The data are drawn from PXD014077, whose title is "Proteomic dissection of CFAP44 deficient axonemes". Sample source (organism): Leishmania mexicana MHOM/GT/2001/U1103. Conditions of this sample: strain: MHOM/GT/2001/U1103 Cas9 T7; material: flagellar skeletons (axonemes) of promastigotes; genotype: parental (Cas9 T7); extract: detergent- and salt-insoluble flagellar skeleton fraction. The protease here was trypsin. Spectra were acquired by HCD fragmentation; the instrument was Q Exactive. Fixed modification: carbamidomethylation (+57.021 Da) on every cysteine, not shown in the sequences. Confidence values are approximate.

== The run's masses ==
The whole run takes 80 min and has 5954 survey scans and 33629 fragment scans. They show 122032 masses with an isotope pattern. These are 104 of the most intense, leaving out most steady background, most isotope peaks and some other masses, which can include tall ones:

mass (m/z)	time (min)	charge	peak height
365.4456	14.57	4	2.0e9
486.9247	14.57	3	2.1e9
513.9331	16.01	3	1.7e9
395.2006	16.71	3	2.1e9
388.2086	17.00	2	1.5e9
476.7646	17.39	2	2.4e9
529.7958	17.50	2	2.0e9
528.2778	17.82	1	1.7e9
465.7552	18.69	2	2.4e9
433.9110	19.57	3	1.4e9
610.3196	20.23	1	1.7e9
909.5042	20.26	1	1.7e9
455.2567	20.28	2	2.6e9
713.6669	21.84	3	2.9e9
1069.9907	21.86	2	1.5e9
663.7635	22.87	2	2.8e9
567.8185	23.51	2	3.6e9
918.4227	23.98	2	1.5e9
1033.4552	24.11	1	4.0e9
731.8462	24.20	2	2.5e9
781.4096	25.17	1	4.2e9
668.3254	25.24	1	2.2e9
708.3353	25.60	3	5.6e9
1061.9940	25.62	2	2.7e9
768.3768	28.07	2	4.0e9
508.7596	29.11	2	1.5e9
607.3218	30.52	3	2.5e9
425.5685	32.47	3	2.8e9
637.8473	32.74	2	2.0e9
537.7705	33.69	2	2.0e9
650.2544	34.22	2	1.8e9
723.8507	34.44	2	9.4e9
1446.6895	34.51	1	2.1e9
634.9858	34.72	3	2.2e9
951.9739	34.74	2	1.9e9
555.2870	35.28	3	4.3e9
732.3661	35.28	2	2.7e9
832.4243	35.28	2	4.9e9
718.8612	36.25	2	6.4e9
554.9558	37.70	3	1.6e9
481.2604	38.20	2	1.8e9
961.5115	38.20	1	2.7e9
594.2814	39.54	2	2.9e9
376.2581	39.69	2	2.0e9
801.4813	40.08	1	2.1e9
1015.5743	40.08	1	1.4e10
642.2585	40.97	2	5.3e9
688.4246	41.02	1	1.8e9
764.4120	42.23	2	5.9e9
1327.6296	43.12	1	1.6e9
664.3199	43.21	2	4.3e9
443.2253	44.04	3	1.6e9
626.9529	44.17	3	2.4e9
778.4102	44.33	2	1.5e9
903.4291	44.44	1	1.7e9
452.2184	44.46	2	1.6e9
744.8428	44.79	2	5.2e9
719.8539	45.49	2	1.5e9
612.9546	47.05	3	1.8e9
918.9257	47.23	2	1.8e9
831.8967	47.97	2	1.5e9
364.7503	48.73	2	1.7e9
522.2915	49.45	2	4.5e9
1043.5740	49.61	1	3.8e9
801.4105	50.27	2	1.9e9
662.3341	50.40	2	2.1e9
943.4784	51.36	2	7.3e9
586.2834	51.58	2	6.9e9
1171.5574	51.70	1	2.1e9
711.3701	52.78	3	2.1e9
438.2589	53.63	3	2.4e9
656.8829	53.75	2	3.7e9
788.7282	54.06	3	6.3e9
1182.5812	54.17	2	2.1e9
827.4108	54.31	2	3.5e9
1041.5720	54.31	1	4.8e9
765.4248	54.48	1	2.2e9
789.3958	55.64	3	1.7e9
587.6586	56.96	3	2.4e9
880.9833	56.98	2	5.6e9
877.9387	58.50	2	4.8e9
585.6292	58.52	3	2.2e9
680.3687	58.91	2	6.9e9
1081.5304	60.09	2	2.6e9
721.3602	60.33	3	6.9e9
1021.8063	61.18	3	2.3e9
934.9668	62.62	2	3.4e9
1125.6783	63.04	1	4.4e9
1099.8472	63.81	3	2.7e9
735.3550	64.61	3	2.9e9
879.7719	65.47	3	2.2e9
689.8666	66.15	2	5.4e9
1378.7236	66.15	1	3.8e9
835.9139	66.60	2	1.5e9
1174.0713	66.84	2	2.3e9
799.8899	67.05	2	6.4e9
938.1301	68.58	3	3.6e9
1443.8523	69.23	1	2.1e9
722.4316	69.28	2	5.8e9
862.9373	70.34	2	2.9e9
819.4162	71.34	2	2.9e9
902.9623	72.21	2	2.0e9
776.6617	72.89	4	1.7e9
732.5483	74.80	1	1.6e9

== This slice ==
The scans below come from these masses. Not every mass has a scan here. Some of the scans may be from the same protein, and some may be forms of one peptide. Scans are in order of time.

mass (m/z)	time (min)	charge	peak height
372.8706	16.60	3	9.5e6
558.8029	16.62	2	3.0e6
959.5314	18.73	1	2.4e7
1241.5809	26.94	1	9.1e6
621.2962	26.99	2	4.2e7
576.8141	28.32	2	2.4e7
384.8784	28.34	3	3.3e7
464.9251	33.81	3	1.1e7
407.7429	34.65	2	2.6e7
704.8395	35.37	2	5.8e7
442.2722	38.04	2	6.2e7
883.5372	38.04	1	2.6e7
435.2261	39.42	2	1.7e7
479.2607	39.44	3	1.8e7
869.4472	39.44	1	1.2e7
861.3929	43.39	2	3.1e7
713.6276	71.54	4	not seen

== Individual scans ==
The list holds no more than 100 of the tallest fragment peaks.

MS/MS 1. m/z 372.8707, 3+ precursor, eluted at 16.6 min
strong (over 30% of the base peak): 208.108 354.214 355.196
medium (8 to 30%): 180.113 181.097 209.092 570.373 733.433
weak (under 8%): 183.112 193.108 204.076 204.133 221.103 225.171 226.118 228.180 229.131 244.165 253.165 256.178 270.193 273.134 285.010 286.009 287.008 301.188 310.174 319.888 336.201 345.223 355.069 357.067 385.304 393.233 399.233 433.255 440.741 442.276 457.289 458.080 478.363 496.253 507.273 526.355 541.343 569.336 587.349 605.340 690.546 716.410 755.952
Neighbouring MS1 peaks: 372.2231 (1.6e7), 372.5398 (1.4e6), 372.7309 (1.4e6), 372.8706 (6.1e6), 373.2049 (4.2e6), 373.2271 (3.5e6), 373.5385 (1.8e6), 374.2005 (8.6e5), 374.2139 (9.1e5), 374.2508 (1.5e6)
Fragment ions: y6 (733.43), y5 (570.37), b2-64 (183.11), y3 (301.19), y4 (457.29), y6-17 (716.41), y2 (204.13)
Peptide call: VM(+15.99)HYLRPGK, probable

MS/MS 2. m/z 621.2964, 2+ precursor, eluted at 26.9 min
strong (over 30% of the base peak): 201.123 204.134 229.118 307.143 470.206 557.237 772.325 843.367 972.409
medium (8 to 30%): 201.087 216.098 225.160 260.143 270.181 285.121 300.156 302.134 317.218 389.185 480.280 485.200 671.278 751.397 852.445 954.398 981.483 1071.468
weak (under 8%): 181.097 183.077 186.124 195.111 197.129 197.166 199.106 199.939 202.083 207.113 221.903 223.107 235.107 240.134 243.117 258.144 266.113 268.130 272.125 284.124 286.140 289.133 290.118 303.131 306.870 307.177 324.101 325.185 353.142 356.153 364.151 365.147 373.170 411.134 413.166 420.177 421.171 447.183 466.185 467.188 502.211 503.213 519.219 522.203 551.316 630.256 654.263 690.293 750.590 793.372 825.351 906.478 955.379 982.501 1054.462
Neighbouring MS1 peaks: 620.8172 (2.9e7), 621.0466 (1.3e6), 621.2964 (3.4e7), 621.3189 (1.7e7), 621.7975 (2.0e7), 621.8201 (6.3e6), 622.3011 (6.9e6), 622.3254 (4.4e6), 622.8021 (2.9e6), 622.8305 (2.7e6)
Fragment ions: y2 (307.14), y7 (843.37), y8 (972.41), internal VE-28 (201.12), y6 (772.33), y3 (470.21), y4 (557.24), internal VE (229.12), y5 (671.28), b3 (270.18), y9 (1071.47), y8-18 (954.40), internal EA (201.09), internal TNS-18 (285.12), internal VEA (300.16), internal EAT (302.13), internal TN (216.10), internal EAT-18 (284.12), y7-18 (825.35), y2-17 (290.12), y2-18 (289.13), internal TNS (303.13), internal SYC (411.13), internal YC (324.10), internal NSY (365.15), y8-17 (955.38), internal NS (202.08), y9-17 (1054.46), internal EA-18 (183.08)
Peptide call: GIVEATNSYCK, confident
Another precursor seems to contribute: MKETAEAYLGK/2 at m/z 620.82, with y2 (204.13), b2 (260.14), y3 (317.22), b3 (389.19), y4 (480.28), y5 (551.32), y7 (751.40), y8 (852.45), y9 (981.48)

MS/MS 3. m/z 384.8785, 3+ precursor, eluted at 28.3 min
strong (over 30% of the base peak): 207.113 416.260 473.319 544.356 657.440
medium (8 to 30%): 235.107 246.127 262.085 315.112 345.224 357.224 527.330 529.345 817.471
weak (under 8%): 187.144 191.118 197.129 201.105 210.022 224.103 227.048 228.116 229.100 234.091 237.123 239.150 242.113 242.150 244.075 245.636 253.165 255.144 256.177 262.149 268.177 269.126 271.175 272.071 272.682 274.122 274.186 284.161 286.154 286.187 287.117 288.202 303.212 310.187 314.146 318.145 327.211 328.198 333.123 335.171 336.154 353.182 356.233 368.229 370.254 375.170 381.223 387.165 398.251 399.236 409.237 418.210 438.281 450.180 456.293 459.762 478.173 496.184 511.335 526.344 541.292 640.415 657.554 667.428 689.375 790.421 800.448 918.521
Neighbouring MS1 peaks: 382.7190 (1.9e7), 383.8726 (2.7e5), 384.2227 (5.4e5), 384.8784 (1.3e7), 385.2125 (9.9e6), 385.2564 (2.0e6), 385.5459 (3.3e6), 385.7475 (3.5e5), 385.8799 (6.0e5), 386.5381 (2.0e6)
Fragment ions: y5 (544.36), y4 (473.32), y6 (657.44), a2 (207.11), internal CI-28 (246.13), y7 (817.47), internal TC (262.09), b2 (235.11), internal ATC-18 (315.11), y5-17 (527.33), y4-17 (456.29), y2-17 (286.19), b3 (336.15), b3-18 (318.15), internal ATC (333.12), internal CI (274.12), internal AGLR (398.25), y2 (303.21), internal TC-28 (234.09), internal GLR (327.21), y7^2 (409.24), internal TC-18 (244.08), b4-18 (478.17), y7-17 (800.45), y6-17 (640.42), internal IAG (242.15), internal TCI (375.17), y8^2 (459.76), b4 (496.18), y5^2 (272.68), y8 (918.52)
Peptide call: YATCIAGLRK, confident

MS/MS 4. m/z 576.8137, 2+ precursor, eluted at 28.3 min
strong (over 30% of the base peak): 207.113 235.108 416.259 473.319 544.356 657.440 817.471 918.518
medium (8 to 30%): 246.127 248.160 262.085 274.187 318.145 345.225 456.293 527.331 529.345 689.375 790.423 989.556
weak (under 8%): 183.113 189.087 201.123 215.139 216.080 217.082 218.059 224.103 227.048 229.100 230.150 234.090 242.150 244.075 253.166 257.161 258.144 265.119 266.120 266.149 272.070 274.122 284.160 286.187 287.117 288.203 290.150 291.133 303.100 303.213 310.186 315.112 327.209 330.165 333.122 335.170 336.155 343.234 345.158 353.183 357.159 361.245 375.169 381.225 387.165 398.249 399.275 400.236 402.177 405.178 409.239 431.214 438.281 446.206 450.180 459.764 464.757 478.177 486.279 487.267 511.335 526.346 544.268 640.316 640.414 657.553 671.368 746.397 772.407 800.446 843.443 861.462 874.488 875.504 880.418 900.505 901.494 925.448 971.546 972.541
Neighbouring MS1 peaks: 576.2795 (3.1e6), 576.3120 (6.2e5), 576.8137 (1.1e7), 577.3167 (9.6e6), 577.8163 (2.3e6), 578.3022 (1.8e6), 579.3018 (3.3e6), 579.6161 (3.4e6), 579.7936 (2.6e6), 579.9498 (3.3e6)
Same neutral mass as scan 3, at another charge and at about the same time. Recurring here: scan 3's y2, y4, y5, y6, y7, y7^2, y8 and y8^2.
Fragment ions: y5 (544.36), a2 (207.11), y6 (657.44), y8 (918.52), y7 (817.47), b2 (235.11), y4 (473.32), y9 (989.56), internal TC (262.09), internal CI-28 (246.13), y5-17 (527.33), b3-18 (318.15), y4-17 (456.29), y2-17 (286.19), internal CI (274.12), y7-17 (800.45), internal ATC-18 (315.11), b3 (336.16), internal TC-28 (234.09), y8-17 (901.49), y7^2 (409.24), y6-17 (640.41), internal AGLR (398.25), internal TCI (375.17), internal TC-18 (244.08), y8^2 (459.76), y8-18 (900.51), y2 (303.21), internal ATC (333.12), y9-18 isotope (972.54), internal CIA (345.16), y9-18 (971.55), internal ATCI (446.21), y9-18^2 (486.28), y3-17 (399.28), internal CIAG (402.18), internal IAG (242.15), b4-18 (478.18), internal TCI-18 (357.16)
Peptide call: YATCIAGLRK, confident

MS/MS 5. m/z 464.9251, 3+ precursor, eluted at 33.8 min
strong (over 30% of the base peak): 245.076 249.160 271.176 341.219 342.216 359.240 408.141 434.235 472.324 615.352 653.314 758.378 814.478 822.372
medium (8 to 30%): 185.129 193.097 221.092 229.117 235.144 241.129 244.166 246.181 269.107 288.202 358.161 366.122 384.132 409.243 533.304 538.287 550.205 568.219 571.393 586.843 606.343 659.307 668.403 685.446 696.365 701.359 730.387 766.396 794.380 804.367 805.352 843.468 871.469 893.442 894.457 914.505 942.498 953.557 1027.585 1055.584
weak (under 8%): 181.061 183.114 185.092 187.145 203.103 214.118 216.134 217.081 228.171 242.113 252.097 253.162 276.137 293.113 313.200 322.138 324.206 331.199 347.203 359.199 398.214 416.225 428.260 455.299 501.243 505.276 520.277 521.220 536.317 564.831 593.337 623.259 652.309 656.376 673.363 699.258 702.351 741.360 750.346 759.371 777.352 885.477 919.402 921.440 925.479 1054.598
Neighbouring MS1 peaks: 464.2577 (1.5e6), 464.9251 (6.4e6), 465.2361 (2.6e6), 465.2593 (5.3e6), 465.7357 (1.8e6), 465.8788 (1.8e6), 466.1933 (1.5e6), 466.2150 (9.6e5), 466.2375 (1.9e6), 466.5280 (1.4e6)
Fragment ions: y4 (472.32), y3 (359.24), y11^2 (615.35), y7 (814.48), y3-17 (342.22), b7 (822.37), y2-17 (271.18), a8 (893.44), b2 (221.09), y11-18^2 (606.34), y5 (571.39), y8-17 (953.56), y2 (288.20), y6-17 (668.40), b7-17 (805.35), a2 (193.10), y10^2 (586.84), a7 (794.38), b7-18 (804.37), y4-17 (455.30), internal GTTR (416.23), b8 (921.44), y9^2 (536.32), y9-17 (1054.60), b3 (322.14), internal TREN (501.24)
Peptide call: YGTTRENVIALR, likely; alternatively YGTTRENVLALR, unlikely

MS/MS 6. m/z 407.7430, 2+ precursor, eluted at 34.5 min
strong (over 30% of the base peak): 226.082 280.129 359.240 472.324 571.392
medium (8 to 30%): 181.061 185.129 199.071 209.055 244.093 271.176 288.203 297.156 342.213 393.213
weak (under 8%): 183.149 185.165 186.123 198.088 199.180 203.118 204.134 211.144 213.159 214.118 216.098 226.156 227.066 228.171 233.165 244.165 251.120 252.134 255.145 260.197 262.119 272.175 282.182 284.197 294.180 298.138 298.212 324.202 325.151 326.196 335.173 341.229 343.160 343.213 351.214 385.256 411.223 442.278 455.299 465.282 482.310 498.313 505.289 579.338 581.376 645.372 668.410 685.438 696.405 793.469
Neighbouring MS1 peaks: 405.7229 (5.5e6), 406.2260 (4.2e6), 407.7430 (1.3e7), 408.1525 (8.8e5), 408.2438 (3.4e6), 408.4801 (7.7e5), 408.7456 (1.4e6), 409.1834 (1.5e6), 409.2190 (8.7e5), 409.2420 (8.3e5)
Fragment ions: y3 (359.24), y4 (472.32), b2-18 (226.08), y5 (571.39), b2 (244.09), y2 (288.20), y2-17 (271.18), y3-17 (342.21), internal IA (185.13), b3-18 (325.15), internal VI-28 (185.17), internal NV-28 (186.12), y6 (685.44), y4-17 (455.30), internal VI (213.16), a2 (216.10), internal VIA (284.20), b2-17 (227.07), internal NV (214.12), b3 (343.16), y6-17 (668.41), y3-18 (341.23), internal IAL (298.21)
Peptide call: ENVIALR, likely; alternatively ENVLALR, unlikely

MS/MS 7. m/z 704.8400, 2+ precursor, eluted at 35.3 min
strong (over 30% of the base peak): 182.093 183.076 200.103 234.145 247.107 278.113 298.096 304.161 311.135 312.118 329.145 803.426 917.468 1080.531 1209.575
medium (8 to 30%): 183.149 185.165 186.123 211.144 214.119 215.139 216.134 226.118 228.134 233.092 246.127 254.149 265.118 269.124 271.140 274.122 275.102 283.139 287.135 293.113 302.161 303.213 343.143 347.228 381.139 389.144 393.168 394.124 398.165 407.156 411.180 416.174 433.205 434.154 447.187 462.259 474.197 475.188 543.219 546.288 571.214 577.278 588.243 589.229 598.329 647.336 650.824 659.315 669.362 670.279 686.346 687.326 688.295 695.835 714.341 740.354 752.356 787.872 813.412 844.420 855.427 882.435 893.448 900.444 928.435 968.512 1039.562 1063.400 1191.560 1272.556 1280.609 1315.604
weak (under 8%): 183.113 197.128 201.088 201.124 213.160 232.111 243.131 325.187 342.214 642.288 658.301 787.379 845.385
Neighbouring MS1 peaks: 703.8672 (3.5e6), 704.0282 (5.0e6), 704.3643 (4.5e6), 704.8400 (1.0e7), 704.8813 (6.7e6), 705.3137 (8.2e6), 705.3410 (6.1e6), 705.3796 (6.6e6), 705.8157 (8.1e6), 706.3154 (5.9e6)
Fragment ions: y8 (917.47), y9 (1080.53), y7 (803.43), y10 (1209.58), y2 (304.16), b2-18 (182.09), b2 (200.10), b3-18 (311.14), internal YN (278.11), b3 (329.15), b3-17 (312.12), b2-17 (183.08), y4 (546.29), y5 (647.34), y8-17 (900.44), y11 (1280.61), b5-18 (588.24), y6-17 (687.33), internal NVG (271.14), internal EYN-18 (389.14), y6-18 (686.35), b6-17 (688.30), y10-18 (1191.56), internal EY-18 (275.10), y2-17 (287.14), y3 (433.21), precursor-18^2 (695.84), y3-17 (416.17), b5-17 (589.23), internal EY (293.11), b4-18 (474.20), internal EYN (407.16), internal NV-28 (186.12), internal NV (214.12), internal EY-28 (265.12), internal TL (215.14), internal AE (201.09), internal TL-18 (197.13), b8-18 (845.39)
Peptide call: QAEYNVGTLEER, confident
Another precursor seems to contribute: HCLCVYDDLSK/2 at m/z 705.32, with y2 (234.15), b2 (298.10), y3 (347.23), b3 (411.18), y4 (462.26), b4 (571.21), y5 (577.28), b5 (670.28), b8 (1063.40), y10 (1272.56)

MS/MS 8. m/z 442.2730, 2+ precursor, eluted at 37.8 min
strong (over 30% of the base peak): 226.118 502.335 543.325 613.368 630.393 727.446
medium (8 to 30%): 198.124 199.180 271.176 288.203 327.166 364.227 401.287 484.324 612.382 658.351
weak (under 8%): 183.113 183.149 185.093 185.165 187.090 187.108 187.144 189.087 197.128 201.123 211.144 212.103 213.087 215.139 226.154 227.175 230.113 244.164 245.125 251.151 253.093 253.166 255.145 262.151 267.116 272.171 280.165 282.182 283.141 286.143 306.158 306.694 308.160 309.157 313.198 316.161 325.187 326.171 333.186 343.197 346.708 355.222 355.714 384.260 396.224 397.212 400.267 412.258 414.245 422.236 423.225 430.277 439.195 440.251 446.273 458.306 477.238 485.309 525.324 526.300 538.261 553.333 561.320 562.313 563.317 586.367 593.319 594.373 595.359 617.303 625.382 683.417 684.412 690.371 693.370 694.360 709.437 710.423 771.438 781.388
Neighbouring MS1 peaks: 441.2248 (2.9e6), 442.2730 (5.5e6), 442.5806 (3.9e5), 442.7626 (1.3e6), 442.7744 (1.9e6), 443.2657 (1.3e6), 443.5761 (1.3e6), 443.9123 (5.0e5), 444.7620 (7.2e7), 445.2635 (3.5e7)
Fragment ions: y4 (502.34), y5 (630.39), y6 (727.45), y5-17 (613.37), internal PQ (226.12), y5-18 (612.38), internal LL-28 (199.18), y2-17 (271.18), y3 (401.29), internal PQ-28 (198.12), y2 (288.20), internal PQT (327.17), y6^2 (364.23), y4-18 (484.32), y6-17^2 (355.71), internal PQTL (440.25), internal TL (215.14), y6-17 (710.42), internal TL-28 (187.14), internal VP (197.13), internal LL (227.18), internal QT (230.11), y4-17 (485.31), internal PQT-18 (309.16), internal VPQ (325.19), internal QT-18 (212.10), y6-18^2 (355.22), y3-17 (384.26), y5-18^2 (306.69), internal QTL (343.20), a3 (226.15), internal PQTLL (553.33)
Peptide call: GVPQTLLR, confident

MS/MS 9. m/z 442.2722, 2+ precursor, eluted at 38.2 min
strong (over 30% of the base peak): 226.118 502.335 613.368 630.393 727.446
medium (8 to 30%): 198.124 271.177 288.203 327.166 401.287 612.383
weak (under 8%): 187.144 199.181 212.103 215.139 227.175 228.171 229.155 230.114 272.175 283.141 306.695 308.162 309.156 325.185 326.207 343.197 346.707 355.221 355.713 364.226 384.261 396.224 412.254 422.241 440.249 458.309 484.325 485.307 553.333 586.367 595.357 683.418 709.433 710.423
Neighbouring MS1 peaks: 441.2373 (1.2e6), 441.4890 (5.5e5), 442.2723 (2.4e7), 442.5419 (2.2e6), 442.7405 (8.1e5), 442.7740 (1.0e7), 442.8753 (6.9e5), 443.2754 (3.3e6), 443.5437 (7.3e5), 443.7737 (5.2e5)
The same precursor as scan 8 and at about the same time. Recurring here: that scan's y2, y3, y4, y5, y6 and y6^2.
Fragment ions: y4 (502.34), y5 (630.39), y6 (727.45), y5-17 (613.37), internal PQ (226.12), y5-18 (612.38), y2-17 (271.18), internal PQ-28 (198.12), y3 (401.29), internal PQT (327.17), y2 (288.20), internal PQTL (440.25), y6-17^2 (355.71), y6^2 (364.23), internal TL (215.14), y6-17 (710.42), internal LL-28 (199.18), y4-17 (485.31), y3-17 (384.26), y4-18 (484.33), internal VPQ (325.19), internal QT (230.11), internal PQT-18 (309.16), y6-18^2 (355.22), internal TL-28 (187.14), internal LL (227.18), internal QT-18 (212.10), internal PQTLL (553.33), y5-18^2 (306.70), internal QTL (343.20)
Peptide call: GVPQTLLR, confident

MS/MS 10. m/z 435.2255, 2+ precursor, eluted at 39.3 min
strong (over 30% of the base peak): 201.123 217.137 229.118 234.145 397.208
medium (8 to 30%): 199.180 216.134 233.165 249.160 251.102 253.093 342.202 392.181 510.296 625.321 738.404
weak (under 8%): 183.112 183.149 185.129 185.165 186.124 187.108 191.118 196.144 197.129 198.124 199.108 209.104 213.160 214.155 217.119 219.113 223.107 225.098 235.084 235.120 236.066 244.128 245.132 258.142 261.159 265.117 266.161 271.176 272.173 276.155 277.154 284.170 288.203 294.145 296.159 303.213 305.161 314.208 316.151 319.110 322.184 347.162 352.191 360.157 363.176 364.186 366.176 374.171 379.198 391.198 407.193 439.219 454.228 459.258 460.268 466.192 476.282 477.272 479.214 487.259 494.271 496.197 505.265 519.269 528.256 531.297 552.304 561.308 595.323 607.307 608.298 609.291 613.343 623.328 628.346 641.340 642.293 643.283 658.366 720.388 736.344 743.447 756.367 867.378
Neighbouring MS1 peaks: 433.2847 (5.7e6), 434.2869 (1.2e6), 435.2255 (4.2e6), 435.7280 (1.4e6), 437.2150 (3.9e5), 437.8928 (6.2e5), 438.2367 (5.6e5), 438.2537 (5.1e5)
Fragment ions: a2 (217.14), y2 (234.15), y3 (397.21), internal LD-28 (201.12), internal LD (229.12), y5 (625.32), internal LDL (342.20), y4 (510.30), y6 (738.40), y2-18 (216.13), internal LY-28 (249.16), internal YS (251.10), internal DLY (392.18), b3 (360.16), internal LY (277.15), y3-18 (379.20), b2 (245.13), internal YS-28 (223.11), internal DLYS (479.21), internal LYS (364.19), y5-18 (607.31), y2-17 (217.12), y5-17 (608.30), y6-18 (720.39), internal LDLY (505.27)
Peptide call: MLDLYSK, confident

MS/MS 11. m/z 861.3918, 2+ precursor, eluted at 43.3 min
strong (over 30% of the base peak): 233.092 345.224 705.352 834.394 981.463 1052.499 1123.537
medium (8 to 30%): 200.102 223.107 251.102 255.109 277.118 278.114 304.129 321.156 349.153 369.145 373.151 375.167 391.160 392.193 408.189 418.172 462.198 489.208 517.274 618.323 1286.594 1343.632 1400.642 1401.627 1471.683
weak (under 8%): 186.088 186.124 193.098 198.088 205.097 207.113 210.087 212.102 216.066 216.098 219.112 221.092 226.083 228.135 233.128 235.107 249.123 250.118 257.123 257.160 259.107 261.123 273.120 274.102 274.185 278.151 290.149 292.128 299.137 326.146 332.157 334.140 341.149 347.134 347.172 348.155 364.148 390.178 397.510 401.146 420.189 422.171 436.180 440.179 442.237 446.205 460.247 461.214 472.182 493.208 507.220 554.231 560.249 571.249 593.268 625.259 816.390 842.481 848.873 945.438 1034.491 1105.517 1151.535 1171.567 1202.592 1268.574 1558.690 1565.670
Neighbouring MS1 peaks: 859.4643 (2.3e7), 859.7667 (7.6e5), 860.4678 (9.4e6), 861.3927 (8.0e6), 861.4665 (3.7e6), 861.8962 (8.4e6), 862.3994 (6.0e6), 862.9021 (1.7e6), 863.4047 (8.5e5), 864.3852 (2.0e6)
Fragment ions: y11 (1123.54), y10 (1052.50), y9 (981.46), y3 (345.22), y7 (705.35), y8 (834.39), b2-18 (233.09), y14 (1400.64), y12 (1286.59), y13 (1343.63), b3-18 (304.13), a2 (223.11), y15 (1471.68), internal GGY (278.11), internal FE (277.12), a5 (408.19), y6 (618.32), b5-18 (418.17), b2 (251.10), internal AGGY (349.15), y5 (517.27), internal FE-28 (249.12), b5 (436.18), internal GYA (292.13), y8-18 (816.39), internal SAGG (273.12), internal AGG (186.09), y2 (274.19), internal GY-28 (193.10), internal AF (219.11), internal YA (235.11), y16 (1558.69), internal AFE (348.16), y2-17 (257.16), y11-18 (1105.52), internal TGD (274.10), y12-18 (1268.57), internal GY (221.09), internal SAG (216.10), y10-18 (1034.49), y4 (460.25), y4-18 (442.24), internal YA-28 (207.11), internal FE-18 (259.11), internal AAF (290.15), internal FES (364.15), internal SAG-18 (198.09)
Peptide call: YSAGGYAAFESTGDAVR, confident

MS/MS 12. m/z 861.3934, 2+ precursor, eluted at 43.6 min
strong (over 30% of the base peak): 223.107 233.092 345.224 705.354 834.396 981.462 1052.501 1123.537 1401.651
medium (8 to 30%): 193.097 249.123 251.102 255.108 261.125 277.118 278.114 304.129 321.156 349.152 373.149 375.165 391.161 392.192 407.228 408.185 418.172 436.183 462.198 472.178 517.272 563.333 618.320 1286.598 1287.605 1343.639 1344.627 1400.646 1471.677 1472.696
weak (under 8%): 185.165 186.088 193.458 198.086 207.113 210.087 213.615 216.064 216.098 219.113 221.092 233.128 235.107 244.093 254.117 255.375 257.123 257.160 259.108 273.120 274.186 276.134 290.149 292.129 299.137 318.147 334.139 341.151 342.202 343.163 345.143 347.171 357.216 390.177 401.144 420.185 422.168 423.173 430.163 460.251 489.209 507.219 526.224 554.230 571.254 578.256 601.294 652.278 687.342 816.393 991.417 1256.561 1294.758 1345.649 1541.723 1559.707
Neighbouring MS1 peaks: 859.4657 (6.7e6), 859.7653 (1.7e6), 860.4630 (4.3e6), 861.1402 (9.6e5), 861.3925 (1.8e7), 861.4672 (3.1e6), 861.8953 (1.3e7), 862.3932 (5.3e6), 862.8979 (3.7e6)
Same precursor as scan 11 and at about the same time. Shared peaks include scan 11's y7, y8, y9, y10, y11, y12, y14 and y15.
Fragment ions: y10 (1052.50), y9 (981.46), y3 (345.22), y11 (1123.54), y7 (705.35), b2-18 (233.09), y8 (834.40), a2 (223.11), y14 isotope (1401.65), b3-18 (304.13), b5-18 (418.17), b2 (251.10), internal AGGY (349.15), y12 isotope (1287.61), y14 (1400.65), internal GGY (278.11), a5 (408.19), y5 (517.27), y15 (1471.68), y12 (1286.60), internal FE (277.12), y6 (618.32), b5 (436.18), internal FE-28 (249.12), internal GY-28 (193.10), internal SAGG (273.12), internal AGG (186.09), y2 (274.19), internal AF (219.11), y2-17 (257.16), internal AAF (290.15), internal GDA (244.09), b7-18 (652.28), internal FE-18 (259.11), internal SAG (216.10), y7-18 (687.34), internal GY (221.09), internal YA (235.11), y4 (460.25), y6-17 (601.29), internal GDAV (343.16), internal YA-28 (207.11), internal SAG-18 (198.09), internal TGDA (345.14), internal GYA (292.13)
Peptide call: YSAGGYAAFESTGDAVR, confident

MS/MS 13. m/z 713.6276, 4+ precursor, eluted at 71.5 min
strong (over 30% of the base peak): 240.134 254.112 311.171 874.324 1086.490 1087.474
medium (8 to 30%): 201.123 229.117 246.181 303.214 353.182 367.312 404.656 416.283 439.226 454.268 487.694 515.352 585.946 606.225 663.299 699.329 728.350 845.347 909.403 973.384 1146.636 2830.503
Fragment ions: b9 (1086.49), internal PAA (240.13), internal PAAA (311.17), b7 (874.32), b5 (606.23), b8 (973.38), b12^2 (663.30), y2 (246.18), y4 (416.28), y5 (515.35)
Peptide call: DESHHMHVLPAAAVIPSSVEEVVAVVK as its M+1 isotope, probable

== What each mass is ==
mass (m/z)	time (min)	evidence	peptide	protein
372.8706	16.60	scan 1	VM(+15.99)HYLRPGK	D-lactate dehydrogenase (cytochrome) (E9AZA6)
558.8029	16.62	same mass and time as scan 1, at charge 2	VM(+15.99)HYLRPGK	D-lactate dehydrogenase (cytochrome) (E9AZA6)
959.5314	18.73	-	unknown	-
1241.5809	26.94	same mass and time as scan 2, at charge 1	GIVEATNSYCK	D-lactate dehydrogenase (cytochrome) (E9AZA6)
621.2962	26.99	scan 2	GIVEATNSYCK	D-lactate dehydrogenase (cytochrome) (E9AZA6)
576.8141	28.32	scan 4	YATCIAGLRK	D-lactate dehydrogenase (cytochrome) (E9AZA6)
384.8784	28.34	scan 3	YATCIAGLRK	D-lactate dehydrogenase (cytochrome) (E9AZA6)
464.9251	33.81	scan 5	YGTTRENVIALR (I or L uncertain)	D-lactate dehydrogenase (cytochrome) (E9AZA6)
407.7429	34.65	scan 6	ENVIALR (I or L uncertain)	D-lactate dehydrogenase (cytochrome) (E9AZA6)
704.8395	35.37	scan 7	QAEYNVGTLEER	D-lactate dehydrogenase (cytochrome) (E9AZA6)
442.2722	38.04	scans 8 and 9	GVPQTLLR	D-lactate dehydrogenase (cytochrome) (E9AZA6)
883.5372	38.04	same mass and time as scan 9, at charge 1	GVPQTLLR	D-lactate dehydrogenase (cytochrome) (E9AZA6)
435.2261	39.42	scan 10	MLDLYSK	D-lactate dehydrogenase (cytochrome) (E9AZA6)
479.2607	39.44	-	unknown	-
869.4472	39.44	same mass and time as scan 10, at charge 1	MLDLYSK	D-lactate dehydrogenase (cytochrome) (E9AZA6)
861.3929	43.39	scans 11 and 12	YSAGGYAAFESTGDAVR	D-lactate dehydrogenase (cytochrome) (E9AZA6)
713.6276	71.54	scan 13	DESHHMHVLPAAAVIPSSVEEVVAVVK as its M+1 isotope	D-lactate dehydrogenase (cytochrome) (E9AZA6)

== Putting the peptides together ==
- Scans 1, 2, 3, 4, 5, 6, 7, 8, 9, 10, 11, 12 and 13: 10 peptides of D-lactate dehydrogenase (cytochrome) (LMXM_27_2020, E9AZA6). These scans cover residues 7-18, 22-31, 46-79, 175-186, 237-253, 262-269, 276-286 and 328-336 of its 493 residues.